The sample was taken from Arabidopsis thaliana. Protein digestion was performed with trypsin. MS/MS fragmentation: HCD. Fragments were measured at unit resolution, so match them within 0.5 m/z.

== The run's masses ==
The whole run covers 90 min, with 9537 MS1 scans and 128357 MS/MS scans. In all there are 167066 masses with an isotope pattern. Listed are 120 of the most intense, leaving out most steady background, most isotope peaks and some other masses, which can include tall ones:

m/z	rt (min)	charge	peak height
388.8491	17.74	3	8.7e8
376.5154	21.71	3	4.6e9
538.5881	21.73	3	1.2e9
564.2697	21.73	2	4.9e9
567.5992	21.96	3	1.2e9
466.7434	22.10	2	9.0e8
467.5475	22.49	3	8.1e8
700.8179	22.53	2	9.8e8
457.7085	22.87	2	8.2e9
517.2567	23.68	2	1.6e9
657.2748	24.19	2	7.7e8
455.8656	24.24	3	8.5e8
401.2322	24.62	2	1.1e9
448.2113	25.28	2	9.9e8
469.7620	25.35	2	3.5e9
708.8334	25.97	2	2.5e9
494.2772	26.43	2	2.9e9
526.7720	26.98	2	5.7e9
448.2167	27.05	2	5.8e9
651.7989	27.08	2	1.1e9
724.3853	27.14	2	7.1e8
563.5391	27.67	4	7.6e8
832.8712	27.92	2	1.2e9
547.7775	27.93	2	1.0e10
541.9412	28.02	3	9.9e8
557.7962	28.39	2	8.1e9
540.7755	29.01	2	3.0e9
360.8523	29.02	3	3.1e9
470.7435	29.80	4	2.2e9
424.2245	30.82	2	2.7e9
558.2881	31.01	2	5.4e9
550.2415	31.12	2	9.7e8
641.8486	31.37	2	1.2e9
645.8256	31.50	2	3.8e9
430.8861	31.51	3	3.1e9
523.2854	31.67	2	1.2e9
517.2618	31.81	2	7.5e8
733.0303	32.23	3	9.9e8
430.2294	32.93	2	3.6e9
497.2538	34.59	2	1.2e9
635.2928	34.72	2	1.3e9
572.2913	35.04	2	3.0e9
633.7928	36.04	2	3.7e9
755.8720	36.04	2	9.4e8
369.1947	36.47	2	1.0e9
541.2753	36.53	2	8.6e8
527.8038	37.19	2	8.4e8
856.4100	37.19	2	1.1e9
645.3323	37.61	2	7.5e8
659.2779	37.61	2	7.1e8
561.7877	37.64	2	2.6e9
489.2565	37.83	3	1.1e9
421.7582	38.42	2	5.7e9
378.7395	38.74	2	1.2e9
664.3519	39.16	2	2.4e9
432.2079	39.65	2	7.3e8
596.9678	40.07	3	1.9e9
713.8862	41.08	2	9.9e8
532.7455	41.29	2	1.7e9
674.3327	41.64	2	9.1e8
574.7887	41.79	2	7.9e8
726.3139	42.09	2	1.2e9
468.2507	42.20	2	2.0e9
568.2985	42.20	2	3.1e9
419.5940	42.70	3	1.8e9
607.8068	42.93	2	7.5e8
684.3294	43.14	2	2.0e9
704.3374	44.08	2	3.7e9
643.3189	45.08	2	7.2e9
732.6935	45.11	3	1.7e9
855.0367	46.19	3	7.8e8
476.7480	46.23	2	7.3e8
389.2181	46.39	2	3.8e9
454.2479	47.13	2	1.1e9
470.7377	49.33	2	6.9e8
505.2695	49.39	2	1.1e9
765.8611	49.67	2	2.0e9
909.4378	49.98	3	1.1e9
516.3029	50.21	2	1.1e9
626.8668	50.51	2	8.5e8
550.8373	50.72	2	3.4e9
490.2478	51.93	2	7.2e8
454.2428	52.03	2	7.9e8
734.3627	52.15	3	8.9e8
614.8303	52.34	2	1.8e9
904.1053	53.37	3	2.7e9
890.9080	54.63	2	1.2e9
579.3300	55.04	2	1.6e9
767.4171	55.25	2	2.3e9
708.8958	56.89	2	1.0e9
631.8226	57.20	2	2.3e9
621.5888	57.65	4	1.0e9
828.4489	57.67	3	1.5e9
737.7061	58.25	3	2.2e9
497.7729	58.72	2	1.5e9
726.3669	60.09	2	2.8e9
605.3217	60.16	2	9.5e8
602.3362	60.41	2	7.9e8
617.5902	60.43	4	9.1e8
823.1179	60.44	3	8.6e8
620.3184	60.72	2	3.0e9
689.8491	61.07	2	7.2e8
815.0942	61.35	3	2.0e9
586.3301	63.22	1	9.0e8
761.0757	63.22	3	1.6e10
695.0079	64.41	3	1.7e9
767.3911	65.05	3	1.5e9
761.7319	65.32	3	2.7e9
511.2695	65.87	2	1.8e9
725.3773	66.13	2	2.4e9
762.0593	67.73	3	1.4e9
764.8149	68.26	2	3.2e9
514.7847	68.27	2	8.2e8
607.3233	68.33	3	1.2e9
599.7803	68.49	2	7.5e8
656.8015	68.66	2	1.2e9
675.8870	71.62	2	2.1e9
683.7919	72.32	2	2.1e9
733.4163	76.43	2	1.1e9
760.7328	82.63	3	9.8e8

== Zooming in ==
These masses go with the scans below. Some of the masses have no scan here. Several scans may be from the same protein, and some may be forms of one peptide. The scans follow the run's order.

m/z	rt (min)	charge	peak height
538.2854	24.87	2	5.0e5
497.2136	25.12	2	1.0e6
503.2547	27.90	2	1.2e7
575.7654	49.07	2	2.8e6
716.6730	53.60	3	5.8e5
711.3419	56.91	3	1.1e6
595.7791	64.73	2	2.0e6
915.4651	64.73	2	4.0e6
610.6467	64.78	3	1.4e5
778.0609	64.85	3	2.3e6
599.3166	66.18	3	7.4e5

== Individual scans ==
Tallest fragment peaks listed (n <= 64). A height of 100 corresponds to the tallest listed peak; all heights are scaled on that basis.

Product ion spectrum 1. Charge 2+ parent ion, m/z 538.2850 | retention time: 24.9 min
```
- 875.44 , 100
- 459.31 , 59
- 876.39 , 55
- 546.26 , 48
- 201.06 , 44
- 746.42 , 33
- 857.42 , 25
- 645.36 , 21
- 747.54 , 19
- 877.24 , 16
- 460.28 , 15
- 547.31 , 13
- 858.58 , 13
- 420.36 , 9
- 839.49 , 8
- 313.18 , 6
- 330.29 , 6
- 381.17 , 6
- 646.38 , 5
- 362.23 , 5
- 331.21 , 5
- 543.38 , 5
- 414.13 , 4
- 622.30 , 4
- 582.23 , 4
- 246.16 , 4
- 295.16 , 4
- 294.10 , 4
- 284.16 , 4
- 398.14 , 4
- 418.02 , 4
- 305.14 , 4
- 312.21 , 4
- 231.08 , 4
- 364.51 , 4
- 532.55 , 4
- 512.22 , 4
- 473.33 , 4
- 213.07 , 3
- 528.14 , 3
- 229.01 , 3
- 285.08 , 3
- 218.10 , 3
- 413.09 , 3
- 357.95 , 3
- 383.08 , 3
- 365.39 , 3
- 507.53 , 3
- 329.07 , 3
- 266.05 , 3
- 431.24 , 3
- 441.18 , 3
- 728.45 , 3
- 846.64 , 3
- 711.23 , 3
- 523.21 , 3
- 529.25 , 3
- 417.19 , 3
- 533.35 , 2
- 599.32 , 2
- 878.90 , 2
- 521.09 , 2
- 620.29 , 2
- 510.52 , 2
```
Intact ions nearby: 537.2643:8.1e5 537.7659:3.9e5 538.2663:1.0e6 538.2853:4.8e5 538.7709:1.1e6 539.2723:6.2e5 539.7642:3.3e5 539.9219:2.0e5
Candidate peptides:
1. TVETVSPGSAK [secure]
Source protein: F18B13.11 protein (F19K16.1, Q9S7T4)
Interpreted peaks:
```
- 875.44 , 100 <y9>
- 459.31 , 59 <y5>
- 876.39 , 55 <y9+i>
- 546.26 , 48 <y6>
- 201.06 , 44 <b2>
- 746.42 , 33 <y8>
- 857.42 , 25 <y9-H2O>
- 645.36 , 21 <y7>
- 747.54 , 19 <y8+i>
- 877.24 , 16 <n/a>
- 460.28 , 15 <y5+i>
- 547.31 , 13 <y6+i>
- 858.58 , 13 <y9-H2O+i>
- 420.36 , 9 <n/a>
- 839.49 , 8 <n/a>
- 313.18 , 6 <n/a>
- 330.29 , 6 <b3>
- 381.17 , 6 <n/a>
- 646.38 , 5 <y7+i>
- 362.23 , 5 <y4>
- 331.21 , 5 <n/a>
- 543.38 , 5 <n/a>
- 414.13 , 4 <n/a>
- 622.30 , 4 <n/a>
- 582.23 , 4 <n/a>
- 246.16 , 4 <n/a>
- 295.16 , 4 <n/a>
- 294.10 , 4 <n/a>
- 284.16 , 4 <n/a>
- 398.14 , 4 <n/a>
- 418.02 , 4 <n/a>
- 305.14 , 4 <y3>
- 312.21 , 4 <b3-H2O>
- 231.08 , 4 <n/a>
- 364.51 , 4 <n/a>
- 532.55 , 4 <n/a>
- 512.22 , 4 <b5-H2O>
- 473.33 , 4 <n/a>
- 213.07 , 3 <n/a>
- 528.14 , 3 <n/a>
- 229.01 , 3 <n/a>
- 285.08 , 3 <n/a>
- 218.10 , 3 <y2>
- 413.09 , 3 <n/a>
- 357.95 , 3 <n/a>
- 383.08 , 3 <n/a>
- 365.39 , 3 <n/a>
- 507.53 , 3 <n/a>
- 329.07 , 3 <n/a>
- 266.05 , 3 <n/a>
- 431.24 , 3 <b4>
- 441.18 , 3 <n/a>
- 728.45 , 3 <y8-H2O>
- 846.64 , 3 <n/a>
- 711.23 , 3 <n/a>
- 523.21 , 3 <n/a>
- 529.25 , 3 <n/a>
- 417.19 , 3 <n/a>
- 533.35 , 2 <n/a>
- 599.32 , 2 <b6-H2O>
- 878.90 , 2 <n/a>
- 521.09 , 2 <n/a>
- 620.29 , 2 <n/a>
- 510.52 , 2 <n/a>
```

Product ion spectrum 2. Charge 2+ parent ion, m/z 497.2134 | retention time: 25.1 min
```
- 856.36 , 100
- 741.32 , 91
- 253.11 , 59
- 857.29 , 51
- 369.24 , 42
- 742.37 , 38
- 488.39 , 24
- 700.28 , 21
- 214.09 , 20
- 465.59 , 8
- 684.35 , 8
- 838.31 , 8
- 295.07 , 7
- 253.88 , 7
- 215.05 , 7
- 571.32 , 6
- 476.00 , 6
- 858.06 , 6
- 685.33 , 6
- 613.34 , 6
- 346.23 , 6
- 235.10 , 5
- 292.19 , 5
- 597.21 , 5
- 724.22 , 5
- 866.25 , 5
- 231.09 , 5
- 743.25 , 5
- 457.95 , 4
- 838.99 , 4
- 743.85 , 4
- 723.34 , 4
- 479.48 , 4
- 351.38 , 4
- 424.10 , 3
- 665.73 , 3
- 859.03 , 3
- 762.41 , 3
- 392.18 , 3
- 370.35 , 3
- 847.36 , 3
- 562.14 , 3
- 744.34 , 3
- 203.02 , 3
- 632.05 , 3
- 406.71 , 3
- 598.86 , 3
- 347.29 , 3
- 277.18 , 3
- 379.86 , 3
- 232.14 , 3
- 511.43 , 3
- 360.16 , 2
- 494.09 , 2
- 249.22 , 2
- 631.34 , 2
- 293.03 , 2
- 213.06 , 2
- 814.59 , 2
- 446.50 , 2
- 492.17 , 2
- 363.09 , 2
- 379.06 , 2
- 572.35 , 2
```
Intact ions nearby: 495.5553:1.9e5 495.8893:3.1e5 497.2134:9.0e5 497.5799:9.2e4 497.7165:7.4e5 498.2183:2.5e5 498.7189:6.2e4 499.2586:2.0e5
Candidate peptides:
1. HDGSSFMGR [secure]
Source protein: Auxin transport protein BIG (BIG, Q9SRU2)
Interpreted peaks:
```
- 856.36 , 100 <y8>
- 741.32 , 91 <y7>
- 253.11 , 59 <b2>
- 857.29 , 51 <y8+i>
- 369.24 , 42 <n/a>
- 742.37 , 38 <y7+i>
- 488.39 , 24 <precursor-H2O(2+)>
- 700.28 , 21 <n/a>
- 214.09 , 20 <y2-H2O>
- 465.59 , 8 <n/a>
- 684.35 , 8 <y6>
- 838.31 , 8 <y8-H2O>
- 295.07 , 7 <n/a>
- 253.88 , 7 <n/a>
- 215.05 , 7 <n/a>
- 571.32 , 6 <n/a>
- 476.00 , 6 <n/a>
- 858.06 , 6 <n/a>
- 685.33 , 6 <n/a>
- 613.34 , 6 <n/a>
- 346.23 , 6 <n/a>
- 235.10 , 5 <b2-H2O>
- 292.19 , 5 <b3-H2O>
- 597.21 , 5 <y5>
- 724.22 , 5 <n/a>
- 866.25 , 5 <n/a>
- 231.09 , 5 <n/a>
- 743.25 , 5 <n/a>
- 457.95 , 4 <n/a>
- 838.99 , 4 <n/a>
- 743.85 , 4 <n/a>
- 723.34 , 4 <y7-H2O>
- 479.48 , 4 <n/a>
- 351.38 , 4 <n/a>
- 424.10 , 3 <n/a>
- 665.73 , 3 <n/a>
- 859.03 , 3 <n/a>
- 762.41 , 3 <b7>
- 392.18 , 3 <n/a>
- 370.35 , 3 <n/a>
- 847.36 , 3 <n/a>
- 562.14 , 3 <n/a>
- 744.34 , 3 <n/a>
- 203.02 , 3 <n/a>
- 632.05 , 3 <n/a>
- 406.71 , 3 <n/a>
- 598.86 , 3 <n/a>
- 347.29 , 3 <n/a>
- 277.18 , 3 <n/a>
- 379.86 , 3 <n/a>
- 232.14 , 3 <y2>
- 511.43 , 3 <n/a>
- 360.16 , 2 <n/a>
- 494.09 , 2 <n/a>
- 249.22 , 2 <n/a>
- 631.34 , 2 <b6>
- 293.03 , 2 <n/a>
- 213.06 , 2 <n/a>
- 814.59 , 2 <n/a>
- 446.50 , 2 <n/a>
- 492.17 , 2 <n/a>
- 363.09 , 2 <y3>
- 379.06 , 2 <b4-H2O>
- 572.35 , 2 <n/a>
```

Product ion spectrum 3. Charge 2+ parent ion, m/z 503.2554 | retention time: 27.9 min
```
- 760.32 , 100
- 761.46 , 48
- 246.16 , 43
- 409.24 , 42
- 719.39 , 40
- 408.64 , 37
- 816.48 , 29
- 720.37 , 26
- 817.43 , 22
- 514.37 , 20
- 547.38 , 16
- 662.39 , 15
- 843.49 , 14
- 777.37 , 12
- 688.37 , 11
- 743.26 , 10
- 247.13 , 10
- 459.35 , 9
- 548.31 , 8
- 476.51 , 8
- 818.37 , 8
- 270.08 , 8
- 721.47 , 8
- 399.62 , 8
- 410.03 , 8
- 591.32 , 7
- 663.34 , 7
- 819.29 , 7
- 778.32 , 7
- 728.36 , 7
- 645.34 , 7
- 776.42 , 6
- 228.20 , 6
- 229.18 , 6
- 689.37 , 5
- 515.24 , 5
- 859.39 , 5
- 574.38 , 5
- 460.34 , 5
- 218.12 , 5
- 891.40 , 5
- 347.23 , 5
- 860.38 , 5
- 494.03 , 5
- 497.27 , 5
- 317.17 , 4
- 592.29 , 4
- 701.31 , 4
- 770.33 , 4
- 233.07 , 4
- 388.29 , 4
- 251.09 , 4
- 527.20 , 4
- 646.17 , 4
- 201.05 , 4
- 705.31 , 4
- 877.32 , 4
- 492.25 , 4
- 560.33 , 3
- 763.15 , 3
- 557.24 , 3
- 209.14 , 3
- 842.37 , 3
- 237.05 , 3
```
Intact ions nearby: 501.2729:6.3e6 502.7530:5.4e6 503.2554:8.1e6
Candidate peptides:
1. NMDAQSLVK [probable]
Source protein: Auxin transport protein BIG (BIG, Q9SRU2)
Interpreted peaks:
```
- 760.32 , 100 <y7 or b7>
- 761.46 , 48 <n/a>
- 246.16 , 43 <y2 or b2>
- 409.24 , 42 <n/a>
- 719.39 , 40 <n/a>
- 408.64 , 37 <n/a>
- 816.48 , 29 <n/a>
- 720.37 , 26 <n/a>
- 817.43 , 22 <n/a>
- 514.37 , 20 <n/a>
- 547.38 , 16 <n/a>
- 662.39 , 15 <n/a>
- 843.49 , 14 <n/a>
- 777.37 , 12 <n/a>
- 688.37 , 11 <n/a>
- 743.26 , 10 <b7-NH3>
- 247.13 , 10 <n/a>
- 459.35 , 9 <n/a>
- 548.31 , 8 <n/a>
- 476.51 , 8 <n/a>
- 818.37 , 8 <n/a>
- 270.08 , 8 <n/a>
- 721.47 , 8 <n/a>
- 399.62 , 8 <n/a>
- 410.03 , 8 <n/a>
- 591.32 , 7 <n/a>
- 663.34 , 7 <n/a>
- 819.29 , 7 <n/a>
- 778.32 , 7 <n/a>
- 728.36 , 7 <n/a>
- 645.34 , 7 <y6>
- 776.42 , 6 <n/a>
- 228.20 , 6 <n/a>
- 229.18 , 6 <n/a>
- 689.37 , 5 <n/a>
- 515.24 , 5 <n/a>
- 859.39 , 5 <b8>
- 574.38 , 5 <y5>
- 460.34 , 5 <n/a>
- 218.12 , 5 <a2>
- 891.40 , 5 <y8>
- 347.23 , 5 <n/a>
- 860.38 , 5 <n/a>
- 494.03 , 5 <n/a>
- 497.27 , 5 <n/a>
- 317.17 , 4 <n/a>
- 592.29 , 4 <n/a>
- 701.31 , 4 <n/a>
- 770.33 , 4 <n/a>
- 233.07 , 4 <n/a>
- 388.29 , 4 <n/a>
- 251.09 , 4 <n/a>
- 527.20 , 4 <n/a>
- 646.17 , 4 <y6+i>
- 201.05 , 4 <n/a>
- 705.31 , 4 <n/a>
- 877.32 , 4 <n/a>
- 492.25 , 4 <n/a>
- 560.33 , 3 <b5>
- 763.15 , 3 <n/a>
- 557.24 , 3 <n/a>
- 209.14 , 3 <n/a>
- 842.37 , 3 <b8-NH3>
- 237.05 , 3 <n/a>
```

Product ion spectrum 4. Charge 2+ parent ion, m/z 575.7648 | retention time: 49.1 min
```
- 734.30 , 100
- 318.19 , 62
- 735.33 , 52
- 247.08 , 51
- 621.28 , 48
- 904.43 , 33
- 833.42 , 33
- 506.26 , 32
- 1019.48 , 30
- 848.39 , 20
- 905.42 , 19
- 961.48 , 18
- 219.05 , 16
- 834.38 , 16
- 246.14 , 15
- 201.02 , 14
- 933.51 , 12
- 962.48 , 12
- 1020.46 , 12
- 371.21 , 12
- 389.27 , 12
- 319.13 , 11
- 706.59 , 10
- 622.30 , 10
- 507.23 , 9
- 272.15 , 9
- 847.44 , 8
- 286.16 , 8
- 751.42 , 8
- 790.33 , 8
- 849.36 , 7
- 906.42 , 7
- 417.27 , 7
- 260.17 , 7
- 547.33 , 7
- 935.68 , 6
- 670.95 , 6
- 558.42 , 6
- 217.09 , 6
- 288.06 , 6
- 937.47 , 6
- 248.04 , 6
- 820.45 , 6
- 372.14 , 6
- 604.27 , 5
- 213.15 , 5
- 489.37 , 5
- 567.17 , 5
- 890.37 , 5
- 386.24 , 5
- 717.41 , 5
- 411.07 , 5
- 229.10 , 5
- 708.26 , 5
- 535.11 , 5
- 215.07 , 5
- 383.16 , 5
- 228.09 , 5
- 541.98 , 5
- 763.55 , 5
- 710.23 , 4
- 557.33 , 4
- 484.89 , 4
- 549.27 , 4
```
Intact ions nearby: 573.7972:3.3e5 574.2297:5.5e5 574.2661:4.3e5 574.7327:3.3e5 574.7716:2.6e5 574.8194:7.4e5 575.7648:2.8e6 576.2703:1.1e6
Candidate peptides:
1. MDAVLDMEAR [secure]
Source protein: Auxin transport protein BIG (BIG, Q9SRU2)
Interpreted peaks:
```
- 734.30 , 100 <y6>
- 318.19 , 62 <b3>
- 735.33 , 52 <y6+i>
- 247.08 , 51 <b2>
- 621.28 , 48 <y5>
- 904.43 , 33 <y8>
- 833.42 , 33 <y7>
- 506.26 , 32 <y4>
- 1019.48 , 30 <y9>
- 848.39 , 20 <n/a>
- 905.42 , 19 <b8>
- 961.48 , 18 <n/a>
- 219.05 , 16 <a2>
- 834.38 , 16 <y7+i>
- 246.14 , 15 <y2>
- 201.02 , 14 <n/a>
- 933.51 , 12 <n/a>
- 962.48 , 12 <n/a>
- 1020.46 , 12 <y9+i>
- 371.21 , 12 <n/a>
- 389.27 , 12 <a4>
- 319.13 , 11 <n/a>
- 706.59 , 10 <n/a>
- 622.30 , 10 <y5+i>
- 507.23 , 9 <y4+i>
- 272.15 , 9 <n/a>
- 847.44 , 8 <n/a>
- 286.16 , 8 <n/a>
- 751.42 , 8 <n/a>
- 790.33 , 8 <n/a>
- 849.36 , 7 <n/a>
- 906.42 , 7 <b8+i>
- 417.27 , 7 <n/a>
- 260.17 , 7 <n/a>
- 547.33 , 7 <n/a>
- 935.68 , 6 <n/a>
- 670.95 , 6 <n/a>
- 558.42 , 6 <n/a>
- 217.09 , 6 <n/a>
- 288.06 , 6 <n/a>
- 937.47 , 6 <n/a>
- 248.04 , 6 <n/a>
- 820.45 , 6 <n/a>
- 372.14 , 6 <n/a>
- 604.27 , 5 <y5-NH3>
- 213.15 , 5 <n/a>
- 489.37 , 5 <n/a>
- 567.17 , 5 <n/a>
- 890.37 , 5 <n/a>
- 386.24 , 5 <n/a>
- 717.41 , 5 <y6-NH3>
- 411.07 , 5 <n/a>
- 229.10 , 5 <n/a>
- 708.26 , 5 <n/a>
- 535.11 , 5 <n/a>
- 215.07 , 5 <n/a>
- 383.16 , 5 <n/a>
- 228.09 , 5 <y2-H2O>
- 541.98 , 5 <n/a>
- 763.55 , 5 <n/a>
- 710.23 , 4 <n/a>
- 557.33 , 4 <n/a>
- 484.89 , 4 <n/a>
- 549.27 , 4 <n/a>
```

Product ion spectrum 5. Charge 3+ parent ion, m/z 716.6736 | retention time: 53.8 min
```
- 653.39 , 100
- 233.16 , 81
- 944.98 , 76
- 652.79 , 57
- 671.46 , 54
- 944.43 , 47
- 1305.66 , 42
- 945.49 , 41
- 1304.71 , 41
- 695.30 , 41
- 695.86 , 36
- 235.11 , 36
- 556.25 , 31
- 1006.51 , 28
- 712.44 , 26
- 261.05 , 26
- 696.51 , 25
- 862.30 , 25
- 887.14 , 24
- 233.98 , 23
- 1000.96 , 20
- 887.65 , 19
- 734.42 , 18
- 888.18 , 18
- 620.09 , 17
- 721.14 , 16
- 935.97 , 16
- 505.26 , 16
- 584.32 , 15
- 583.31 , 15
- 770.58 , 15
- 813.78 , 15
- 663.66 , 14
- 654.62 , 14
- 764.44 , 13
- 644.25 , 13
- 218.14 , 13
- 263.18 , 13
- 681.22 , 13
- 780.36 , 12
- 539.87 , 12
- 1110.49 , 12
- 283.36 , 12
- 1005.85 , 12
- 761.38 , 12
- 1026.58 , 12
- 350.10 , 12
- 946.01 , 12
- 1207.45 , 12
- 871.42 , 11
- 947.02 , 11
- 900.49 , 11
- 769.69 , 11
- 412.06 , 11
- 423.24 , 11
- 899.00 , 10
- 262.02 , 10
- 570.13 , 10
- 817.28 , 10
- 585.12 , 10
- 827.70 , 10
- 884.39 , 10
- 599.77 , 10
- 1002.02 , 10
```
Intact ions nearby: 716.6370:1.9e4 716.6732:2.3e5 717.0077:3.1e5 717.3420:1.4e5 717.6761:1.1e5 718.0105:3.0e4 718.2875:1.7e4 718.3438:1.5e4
Candidate peptides:
1. M(+15.99)IDFSPHPPTFQNDVSTAK [secure]
Source protein: Auxin transport protein BIG (BIG, Q9SRU2)
Interpreted peaks:
```
- 653.39 , 100 <n/a>
- 233.16 , 81 <a2>
- 944.98 , 76 <n/a>
- 652.79 , 57 <y12(2+)>
- 671.46 , 54 <n/a>
- 944.43 , 47 <y17(2+)>
- 1305.66 , 42 <y12+i>
- 945.49 , 41 <n/a>
- 1304.71 , 41 <y12>
- 695.30 , 41 <n/a>
- 695.86 , 36 <n/a>
- 235.11 , 36 <n/a>
- 556.25 , 31 <y10(2+)>
- 1006.51 , 28 <n/a>
- 712.44 , 26 <n/a>
- 261.05 , 26 <b2>
- 696.51 , 25 <n/a>
- 862.30 , 25 <y8>
- 887.14 , 24 <y16(2+)>
- 233.98 , 23 <n/a>
- 1000.96 , 20 <y18(2+)>
- 887.65 , 19 <n/a>
- 734.42 , 18 <y7>
- 888.18 , 18 <n/a>
- 620.09 , 17 <y6>
- 721.14 , 16 <n/a>
- 935.97 , 16 <n/a>
- 505.26 , 16 <y5 or y9(2+)>
- 584.32 , 15 <n/a>
- 583.31 , 15 <n/a>
- 770.58 , 15 <n/a>
- 813.78 , 15 <n/a>
- 663.66 , 14 <n/a>
- 654.62 , 14 <n/a>
- 764.44 , 13 <n/a>
- 644.25 , 13 <n/a>
- 218.14 , 13 <y2>
- 263.18 , 13 <n/a>
- 681.22 , 13 <n/a>
- 780.36 , 12 <n/a>
- 539.87 , 12 <n/a>
- 1110.49 , 12 <y10>
- 283.36 , 12 <n/a>
- 1005.85 , 12 <n/a>
- 761.38 , 12 <n/a>
- 1026.58 , 12 <n/a>
- 350.10 , 12 <n/a>
- 946.01 , 12 <n/a>
- 1207.45 , 12 <y11>
- 871.42 , 11 <n/a>
- 947.02 , 11 <n/a>
- 900.49 , 11 <n/a>
- 769.69 , 11 <y14(2+)>
- 412.06 , 11 <n/a>
- 423.24 , 11 <n/a>
- 899.00 , 10 <n/a>
- 262.02 , 10 <n/a>
- 570.13 , 10 <b10(2+)>
- 817.28 , 10 <n/a>
- 585.12 , 10 <n/a>
- 827.70 , 10 <n/a>
- 884.39 , 10 <n/a>
- 599.77 , 10 <n/a>
- 1002.02 , 10 <n/a>
```

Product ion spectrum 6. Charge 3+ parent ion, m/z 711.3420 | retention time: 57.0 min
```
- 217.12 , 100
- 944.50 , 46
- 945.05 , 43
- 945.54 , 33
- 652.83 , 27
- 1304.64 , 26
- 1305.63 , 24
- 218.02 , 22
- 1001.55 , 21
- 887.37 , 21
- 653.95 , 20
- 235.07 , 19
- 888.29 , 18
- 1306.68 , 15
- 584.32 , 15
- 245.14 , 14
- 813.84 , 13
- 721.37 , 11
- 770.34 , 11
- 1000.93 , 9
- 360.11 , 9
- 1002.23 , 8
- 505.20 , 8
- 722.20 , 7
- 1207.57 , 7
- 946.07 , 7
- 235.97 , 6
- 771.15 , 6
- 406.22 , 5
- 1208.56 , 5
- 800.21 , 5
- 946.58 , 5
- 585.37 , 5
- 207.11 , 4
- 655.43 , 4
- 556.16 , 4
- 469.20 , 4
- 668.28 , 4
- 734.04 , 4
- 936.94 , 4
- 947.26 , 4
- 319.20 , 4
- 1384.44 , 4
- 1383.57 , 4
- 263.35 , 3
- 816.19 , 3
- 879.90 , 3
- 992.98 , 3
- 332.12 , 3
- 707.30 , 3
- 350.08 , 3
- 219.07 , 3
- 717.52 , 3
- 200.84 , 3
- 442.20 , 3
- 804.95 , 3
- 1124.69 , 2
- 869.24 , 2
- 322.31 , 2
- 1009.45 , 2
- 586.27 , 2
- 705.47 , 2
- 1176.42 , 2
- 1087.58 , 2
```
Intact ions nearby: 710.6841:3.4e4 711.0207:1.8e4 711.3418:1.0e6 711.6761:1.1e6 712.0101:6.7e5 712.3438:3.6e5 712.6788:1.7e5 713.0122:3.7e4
Against scan 5, the neutral mass is about 15.99 Da lighter. The peaks in common include scan 5's y11, y12, y12(2+), y16(2+), y17(2+) and y18(2+). Moved by the same mass: scan 5's b2 to 245.14.
Candidate peptides:
1. MIDFSPHPPTFQNDVSTAK [secure]
Source protein: Auxin transport protein BIG (BIG, Q9SRU2)
Interpreted peaks:
```
- 217.12 , 100 <a2>
- 944.50 , 46 <y17(2+)>
- 945.05 , 43 <n/a>
- 945.54 , 33 <n/a>
- 652.83 , 27 <y12(2+)>
- 1304.64 , 26 <y12>
- 1305.63 , 24 <y12+i>
- 218.02 , 22 <n/a>
- 1001.55 , 21 <n/a>
- 887.37 , 21 <y16(2+)>
- 653.95 , 20 <n/a>
- 235.07 , 19 <n/a>
- 888.29 , 18 <n/a>
- 1306.68 , 15 <n/a>
- 584.32 , 15 <n/a>
- 245.14 , 14 <b2>
- 813.84 , 13 <y15(2+)>
- 721.37 , 11 <y13(2+)>
- 770.34 , 11 <y14(2+)>
- 1000.93 , 9 <y18(2+)>
- 360.11 , 9 <b3>
- 1002.23 , 8 <n/a>
- 505.20 , 8 <n/a>
- 722.20 , 7 <n/a>
- 1207.57 , 7 <y11>
- 946.07 , 7 <n/a>
- 235.97 , 6 <n/a>
- 771.15 , 6 <n/a>
- 406.22 , 5 <y4>
- 1208.56 , 5 <y11+i>
- 800.21 , 5 <n/a>
- 946.58 , 5 <n/a>
- 585.37 , 5 <n/a>
- 207.11 , 4 <n/a>
- 655.43 , 4 <n/a>
- 556.16 , 4 <n/a>
- 469.20 , 4 <n/a>
- 668.28 , 4 <n/a>
- 734.04 , 4 <n/a>
- 936.94 , 4 <n/a>
- 947.26 , 4 <n/a>
- 319.20 , 4 <y3>
- 1384.44 , 4 <n/a>
- 1383.57 , 4 <n/a>
- 263.35 , 3 <n/a>
- 816.19 , 3 <n/a>
- 879.90 , 3 <n/a>
- 992.98 , 3 <n/a>
- 332.12 , 3 <a3>
- 707.30 , 3 <n/a>
- 350.08 , 3 <n/a>
- 219.07 , 3 <n/a>
- 717.52 , 3 <n/a>
- 200.84 , 3 <n/a>
- 442.20 , 3 <n/a>
- 804.95 , 3 <n/a>
- 1124.69 , 2 <n/a>
- 869.24 , 2 <n/a>
- 322.31 , 2 <n/a>
- 1009.45 , 2 <y9>
- 586.27 , 2 <n/a>
- 705.47 , 2 <n/a>
- 1176.42 , 2 <n/a>
- 1087.58 , 2 <n/a>
```

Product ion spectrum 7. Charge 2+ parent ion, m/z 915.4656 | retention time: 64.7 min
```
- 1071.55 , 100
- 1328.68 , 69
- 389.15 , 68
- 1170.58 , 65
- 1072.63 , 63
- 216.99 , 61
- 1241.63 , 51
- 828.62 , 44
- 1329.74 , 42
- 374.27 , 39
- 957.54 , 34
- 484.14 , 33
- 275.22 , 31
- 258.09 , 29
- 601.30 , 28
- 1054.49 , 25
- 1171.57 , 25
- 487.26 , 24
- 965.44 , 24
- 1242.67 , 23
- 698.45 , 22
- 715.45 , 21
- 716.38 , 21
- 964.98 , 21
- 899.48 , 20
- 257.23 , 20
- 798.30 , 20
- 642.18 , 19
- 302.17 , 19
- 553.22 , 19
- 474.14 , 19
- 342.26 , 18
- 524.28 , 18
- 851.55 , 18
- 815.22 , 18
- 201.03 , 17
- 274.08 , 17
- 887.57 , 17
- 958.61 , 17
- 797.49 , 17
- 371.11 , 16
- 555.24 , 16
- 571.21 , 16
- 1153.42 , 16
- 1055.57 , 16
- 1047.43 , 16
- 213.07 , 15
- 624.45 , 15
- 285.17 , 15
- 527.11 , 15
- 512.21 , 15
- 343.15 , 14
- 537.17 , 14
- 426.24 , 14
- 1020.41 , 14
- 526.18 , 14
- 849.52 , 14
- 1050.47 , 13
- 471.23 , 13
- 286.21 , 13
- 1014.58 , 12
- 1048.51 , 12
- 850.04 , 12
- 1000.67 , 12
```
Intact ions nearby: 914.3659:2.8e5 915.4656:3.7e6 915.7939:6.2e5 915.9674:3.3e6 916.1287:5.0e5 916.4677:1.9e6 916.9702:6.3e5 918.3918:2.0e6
Candidate peptides:
1. SEGDLSAVNELNNLVQK [secure]
Source protein: Auxin transport protein BIG (BIG, Q9SRU2)
Interpreted peaks:
```
- 1071.55 , 100 <y9>
- 1328.68 , 69 <y12>
- 389.15 , 68 <b4>
- 1170.58 , 65 <y10>
- 1072.63 , 63 <y9+i>
- 216.99 , 61 <b2>
- 1241.63 , 51 <y11>
- 828.62 , 44 <y7>
- 1329.74 , 42 <y12+i>
- 374.27 , 39 <y3>
- 957.54 , 34 <y8>
- 484.14 , 33 <b5-H2O>
- 275.22 , 31 <y2>
- 258.09 , 29 <y2-NH3>
- 601.30 , 28 <y5>
- 1054.49 , 25 <y9-NH3>
- 1171.57 , 25 <y10+i>
- 487.26 , 24 <y4>
- 965.44 , 24 <n/a>
- 1242.67 , 23 <y11+i>
- 698.45 , 22 <n/a>
- 715.45 , 21 <y6>
- 716.38 , 21 <n/a>
- 964.98 , 21 <n/a>
- 899.48 , 20 <n/a>
- 257.23 , 20 <y2-H2O>
- 798.30 , 20 <n/a>
- 642.18 , 19 <b7-H2O>
- 302.17 , 19 <n/a>
- 553.22 , 19 <n/a>
- 474.14 , 19 <a5>
- 342.26 , 18 <n/a>
- 524.28 , 18 <n/a>
- 851.55 , 18 <n/a>
- 815.22 , 18 <n/a>
- 201.03 , 17 <n/a>
- 274.08 , 17 <b3>
- 887.57 , 17 <n/a>
- 958.61 , 17 <y8+i>
- 797.49 , 17 <n/a>
- 371.11 , 16 <b4-H2O>
- 555.24 , 16 <n/a>
- 571.21 , 16 <b6-H2O>
- 1153.42 , 16 <n/a>
- 1055.57 , 16 <y9-NH3+i>
- 1047.43 , 16 <n/a>
- 213.07 , 15 <n/a>
- 624.45 , 15 <n/a>
- 285.17 , 15 <n/a>
- 527.11 , 15 <n/a>
- 512.21 , 15 <n/a>
- 343.15 , 14 <n/a>
- 537.17 , 14 <n/a>
- 426.24 , 14 <n/a>
- 1020.41 , 14 <n/a>
- 526.18 , 14 <n/a>
- 849.52 , 14 <n/a>
- 1050.47 , 13 <n/a>
- 471.23 , 13 <n/a>
- 286.21 , 13 <n/a>
- 1014.58 , 12 <n/a>
- 1048.51 , 12 <n/a>
- 850.04 , 12 <n/a>
- 1000.67 , 12 <n/a>
```

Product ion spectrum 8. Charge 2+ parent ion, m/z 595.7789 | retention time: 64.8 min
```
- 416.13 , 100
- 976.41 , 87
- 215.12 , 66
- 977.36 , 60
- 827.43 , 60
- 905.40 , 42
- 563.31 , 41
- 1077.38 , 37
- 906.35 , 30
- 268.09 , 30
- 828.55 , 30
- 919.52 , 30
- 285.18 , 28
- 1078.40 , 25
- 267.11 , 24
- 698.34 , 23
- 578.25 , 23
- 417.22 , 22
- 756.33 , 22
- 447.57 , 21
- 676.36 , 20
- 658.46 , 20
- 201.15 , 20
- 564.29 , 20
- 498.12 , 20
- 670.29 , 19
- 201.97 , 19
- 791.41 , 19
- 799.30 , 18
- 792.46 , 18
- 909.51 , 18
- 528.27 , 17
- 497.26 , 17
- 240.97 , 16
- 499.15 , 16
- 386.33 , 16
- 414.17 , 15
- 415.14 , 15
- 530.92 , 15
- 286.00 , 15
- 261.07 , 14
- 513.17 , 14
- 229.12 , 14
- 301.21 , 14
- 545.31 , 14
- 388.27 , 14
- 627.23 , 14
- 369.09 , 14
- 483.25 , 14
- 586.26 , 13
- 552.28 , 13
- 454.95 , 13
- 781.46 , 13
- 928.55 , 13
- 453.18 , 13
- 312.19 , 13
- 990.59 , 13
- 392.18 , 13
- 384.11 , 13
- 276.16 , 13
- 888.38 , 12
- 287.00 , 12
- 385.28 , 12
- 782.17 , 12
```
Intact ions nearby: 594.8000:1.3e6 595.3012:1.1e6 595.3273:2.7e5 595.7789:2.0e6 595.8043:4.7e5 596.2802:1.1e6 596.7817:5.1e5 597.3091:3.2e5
Candidate peptides:
1. LTANDLFHEM [secure]
Source protein: F18B13.11 protein (F19K16.1, Q9S7T4)
Interpreted peaks:
```
- 416.13 , 100 <y3>
- 976.41 , 87 <y8>
- 215.12 , 66 <b2>
- 977.36 , 60 <y8+i>
- 827.43 , 60 <n/a>
- 905.40 , 42 <y7>
- 563.31 , 41 <y4>
- 1077.38 , 37 <y9>
- 906.35 , 30 <y7+i>
- 268.09 , 30 <b3-H2O>
- 828.55 , 30 <n/a>
- 919.52 , 30 <n/a>
- 285.18 , 28 <n/a>
- 1078.40 , 25 <y9+i>
- 267.11 , 24 <n/a>
- 698.34 , 23 <n/a>
- 578.25 , 23 <n/a>
- 417.22 , 22 <y3+i>
- 756.33 , 22 <n/a>
- 447.57 , 21 <n/a>
- 676.36 , 20 <y5>
- 658.46 , 20 <n/a>
- 201.15 , 20 <n/a>
- 564.29 , 20 <y4+i>
- 498.12 , 20 <n/a>
- 670.29 , 19 <n/a>
- 201.97 , 19 <n/a>
- 791.41 , 19 <y6>
- 799.30 , 18 <n/a>
- 792.46 , 18 <n/a>
- 909.51 , 18 <n/a>
- 528.27 , 17 <n/a>
- 497.26 , 17 <b5-H2O>
- 240.97 , 16 <n/a>
- 499.15 , 16 <n/a>
- 386.33 , 16 <n/a>
- 414.17 , 15 <n/a>
- 415.14 , 15 <n/a>
- 530.92 , 15 <n/a>
- 286.00 , 15 <n/a>
- 261.07 , 14 <y2-H2O>
- 513.17 , 14 <n/a>
- 229.12 , 14 <n/a>
- 301.21 , 14 <n/a>
- 545.31 , 14 <n/a>
- 388.27 , 14 <n/a>
- 627.23 , 14 <n/a>
- 369.09 , 14 <n/a>
- 483.25 , 14 <n/a>
- 586.26 , 13 <n/a>
- 552.28 , 13 <n/a>
- 454.95 , 13 <n/a>
- 781.46 , 13 <n/a>
- 928.55 , 13 <n/a>
- 453.18 , 13 <y7(2+)>
- 312.19 , 13 <n/a>
- 990.59 , 13 <n/a>
- 392.18 , 13 <n/a>
- 384.11 , 13 <n/a>
- 276.16 , 13 <n/a>
- 888.38 , 12 <y7-NH3>
- 287.00 , 12 <n/a>
- 385.28 , 12 <n/a>
- 782.17 , 12 <n/a>
```

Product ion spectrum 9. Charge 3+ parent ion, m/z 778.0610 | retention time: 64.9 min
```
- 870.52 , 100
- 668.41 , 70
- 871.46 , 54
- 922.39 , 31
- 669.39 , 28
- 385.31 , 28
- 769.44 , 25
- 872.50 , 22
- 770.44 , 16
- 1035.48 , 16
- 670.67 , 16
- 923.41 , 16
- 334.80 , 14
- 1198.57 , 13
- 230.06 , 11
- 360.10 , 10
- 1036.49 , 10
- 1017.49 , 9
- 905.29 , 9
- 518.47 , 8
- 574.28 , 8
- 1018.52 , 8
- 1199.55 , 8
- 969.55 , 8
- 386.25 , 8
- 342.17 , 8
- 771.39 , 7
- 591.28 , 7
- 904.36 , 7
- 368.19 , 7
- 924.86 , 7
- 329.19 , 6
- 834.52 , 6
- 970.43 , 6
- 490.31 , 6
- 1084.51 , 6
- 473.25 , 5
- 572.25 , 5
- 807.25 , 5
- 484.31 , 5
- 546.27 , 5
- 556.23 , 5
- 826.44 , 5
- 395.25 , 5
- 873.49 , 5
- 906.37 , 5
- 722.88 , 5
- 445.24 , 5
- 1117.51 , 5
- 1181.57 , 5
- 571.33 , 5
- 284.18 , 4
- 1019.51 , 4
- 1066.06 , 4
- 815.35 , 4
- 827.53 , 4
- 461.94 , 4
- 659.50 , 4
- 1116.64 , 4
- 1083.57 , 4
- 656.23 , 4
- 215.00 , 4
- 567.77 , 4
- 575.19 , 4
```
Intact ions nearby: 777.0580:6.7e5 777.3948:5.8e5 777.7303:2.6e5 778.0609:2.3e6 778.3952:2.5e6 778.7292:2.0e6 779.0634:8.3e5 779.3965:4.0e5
Candidate peptides:
1. QTM(+15.99)LTTDDLVDNVTTPSVPIR [secure]
Source protein: Auxin transport protein BIG (BIG, Q9SRU2)
Interpreted peaks:
```
- 870.52 , 100 <y8>
- 668.41 , 70 <y6>
- 871.46 , 54 <n/a>
- 922.39 , 31 <b8>
- 669.39 , 28 <y6+i>
- 385.31 , 28 <y3>
- 769.44 , 25 <y7>
- 872.50 , 22 <n/a>
- 770.44 , 16 <n/a>
- 1035.48 , 16 <b9>
- 670.67 , 16 <n/a>
- 923.41 , 16 <b8+i>
- 334.80 , 14 <y6(2+)>
- 1198.57 , 13 <y11>
- 230.06 , 11 <b2>
- 360.10 , 10 <b3-NH3>
- 1036.49 , 10 <b9+i>
- 1017.49 , 9 <b9-H2O>
- 905.29 , 9 <b8-NH3>
- 518.47 , 8 <b9(2+)>
- 574.28 , 8 <b5-NH3>
- 1018.52 , 8 <n/a>
- 1199.55 , 8 <y11+i>
- 969.55 , 8 <y9>
- 386.25 , 8 <y3+i>
- 342.17 , 8 <n/a>
- 771.39 , 7 <n/a>
- 591.28 , 7 <b5>
- 904.36 , 7 <b8-H2O>
- 368.19 , 7 <y3-NH3>
- 924.86 , 7 <n/a>
- 329.19 , 6 <n/a>
- 834.52 , 6 <n/a>
- 970.43 , 6 <y9+i>
- 490.31 , 6 <b4>
- 1084.51 , 6 <n/a>
- 473.25 , 5 <b4-NH3>
- 572.25 , 5 <n/a>
- 807.25 , 5 <b7>
- 484.31 , 5 <y4>
- 546.27 , 5 <n/a>
- 556.23 , 5 <n/a>
- 826.44 , 5 <n/a>
- 395.25 , 5 <n/a>
- 873.49 , 5 <n/a>
- 906.37 , 5 <b8-NH3+i>
- 722.88 , 5 <b13-H2O(2+)>
- 445.24 , 5 <n/a>
- 1117.51 , 5 <b10-NH3>
- 1181.57 , 5 <y11-NH3>
- 571.33 , 5 <y5>
- 284.18 , 4 <n/a>
- 1019.51 , 4 <n/a>
- 1066.06 , 4 <n/a>
- 815.35 , 4 <n/a>
- 827.53 , 4 <n/a>
- 461.94 , 4 <n/a>
- 659.50 , 4 <n/a>
- 1116.64 , 4 <n/a>
- 1083.57 , 4 <y10>
- 656.23 , 4 <n/a>
- 215.00 , 4 <n/a>
- 567.77 , 4 <b10(2+)>
- 575.19 , 4 <b5-NH3+i>
```

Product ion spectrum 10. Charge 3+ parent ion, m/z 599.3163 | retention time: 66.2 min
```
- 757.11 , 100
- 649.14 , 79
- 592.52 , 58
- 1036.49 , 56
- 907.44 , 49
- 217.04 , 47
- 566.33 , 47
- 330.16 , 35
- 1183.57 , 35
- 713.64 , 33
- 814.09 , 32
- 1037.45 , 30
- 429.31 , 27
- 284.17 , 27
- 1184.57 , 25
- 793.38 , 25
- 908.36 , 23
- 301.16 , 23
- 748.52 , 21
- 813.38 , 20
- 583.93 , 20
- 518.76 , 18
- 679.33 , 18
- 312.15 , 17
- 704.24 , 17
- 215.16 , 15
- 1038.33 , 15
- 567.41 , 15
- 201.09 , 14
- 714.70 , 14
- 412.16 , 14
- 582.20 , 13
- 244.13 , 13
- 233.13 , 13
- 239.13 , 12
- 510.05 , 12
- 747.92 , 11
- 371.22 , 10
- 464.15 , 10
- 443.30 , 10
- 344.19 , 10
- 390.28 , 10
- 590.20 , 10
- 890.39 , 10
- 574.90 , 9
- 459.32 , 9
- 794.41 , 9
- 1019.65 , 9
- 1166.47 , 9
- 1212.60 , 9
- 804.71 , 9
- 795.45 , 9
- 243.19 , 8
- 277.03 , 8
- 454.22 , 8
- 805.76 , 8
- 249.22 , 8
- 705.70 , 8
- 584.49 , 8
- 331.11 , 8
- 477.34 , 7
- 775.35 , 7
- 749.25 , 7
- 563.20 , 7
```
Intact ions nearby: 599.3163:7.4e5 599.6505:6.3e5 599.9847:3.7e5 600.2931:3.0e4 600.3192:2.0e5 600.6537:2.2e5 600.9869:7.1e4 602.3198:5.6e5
Candidate peptides:
1. GILSELFENNIHQGPK [secure]
Source protein: Auxin transport protein BIG (BIG, Q9SRU2)
Interpreted peaks:
```
- 757.11 , 100 <y13(2+)>
- 649.14 , 79 <y11(2+)>
- 592.52 , 58 <y10(2+)>
- 1036.49 , 56 <y9>
- 907.44 , 49 <y8>
- 217.04 , 47 <n/a>
- 566.33 , 47 <y5>
- 330.16 , 35 <n/a>
- 1183.57 , 35 <y10>
- 713.64 , 33 <y12(2+)>
- 814.09 , 32 <n/a>
- 1037.45 , 30 <y9+i>
- 429.31 , 27 <y4>
- 284.17 , 27 <b3 or y3-NH3>
- 1184.57 , 25 <y10+i>
- 793.38 , 25 <y7>
- 908.36 , 23 <y8+i>
- 301.16 , 23 <y3>
- 748.52 , 21 <b13(2+)>
- 813.38 , 20 <y14(2+)>
- 583.93 , 20 <n/a>
- 518.76 , 18 <y9(2+)>
- 679.33 , 18 <y6>
- 312.15 , 17 <n/a>
- 704.24 , 17 <n/a>
- 215.16 , 15 <y4(2+)>
- 1038.33 , 15 <n/a>
- 567.41 , 15 <y5+i>
- 201.09 , 14 <n/a>
- 714.70 , 14 <n/a>
- 412.16 , 14 <y4-NH3>
- 582.20 , 13 <n/a>
- 244.13 , 13 <y2>
- 233.13 , 13 <n/a>
- 239.13 , 12 <n/a>
- 510.05 , 12 <n/a>
- 747.92 , 11 <n/a>
- 371.22 , 10 <b4>
- 464.15 , 10 <n/a>
- 443.30 , 10 <n/a>
- 344.19 , 10 <n/a>
- 390.28 , 10 <n/a>
- 590.20 , 10 <n/a>
- 890.39 , 10 <y8-NH3>
- 574.90 , 9 <n/a>
- 459.32 , 9 <n/a>
- 794.41 , 9 <y7+i>
- 1019.65 , 9 <n/a>
- 1166.47 , 9 <n/a>
- 1212.60 , 9 <b11-H2O>
- 804.71 , 9 <n/a>
- 795.45 , 9 <n/a>
- 243.19 , 8 <n/a>
- 277.03 , 8 <n/a>
- 454.22 , 8 <y8(2+)>
- 805.76 , 8 <n/a>
- 249.22 , 8 <n/a>
- 705.70 , 8 <n/a>
- 584.49 , 8 <n/a>
- 331.11 , 8 <n/a>
- 477.34 , 7 <n/a>
- 775.35 , 7 <y7-H2O>
- 749.25 , 7 <n/a>
- 563.20 , 7 <n/a>
```

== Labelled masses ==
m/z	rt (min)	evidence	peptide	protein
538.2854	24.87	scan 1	TVETVSPGSAK	F19K16.1
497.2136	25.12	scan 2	HDGSSFMGR	BIG
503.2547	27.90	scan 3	NMDAQSLVK	BIG
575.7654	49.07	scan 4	MDAVLDMEAR	BIG
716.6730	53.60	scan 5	M(+15.99)IDFSPHPPTFQNDVSTAK	BIG
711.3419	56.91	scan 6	MIDFSPHPPTFQNDVSTAK	BIG
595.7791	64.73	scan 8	LTANDLFHEM	F19K16.1
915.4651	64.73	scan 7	SEGDLSAVNELNNLVQK	BIG
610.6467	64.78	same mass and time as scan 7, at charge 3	SEGDLSAVNELNNLVQK	BIG
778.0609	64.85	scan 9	QTM(+15.99)LTTDDLVDNVTTPSVPIR	BIG
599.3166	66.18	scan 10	GILSELFENNIHQGPK	BIG

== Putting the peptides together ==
- Scans 1 and 8: 2 peptides of F18B13.11 protein (F19K16.1, Q9S7T4). These scans cover residues 52-62 and 435-444 of its 1076 residues.
- Scans 2, 3, 4, 5, 6, 7, 9 and 10: 7 peptides of Auxin transport protein BIG (BIG, Q9SRU2). These scans cover residues 186-194, 846-864, 2011-2019, 2311-2320, 2575-2595, 3693-3708 and 3722-3738 of its 5098 residues.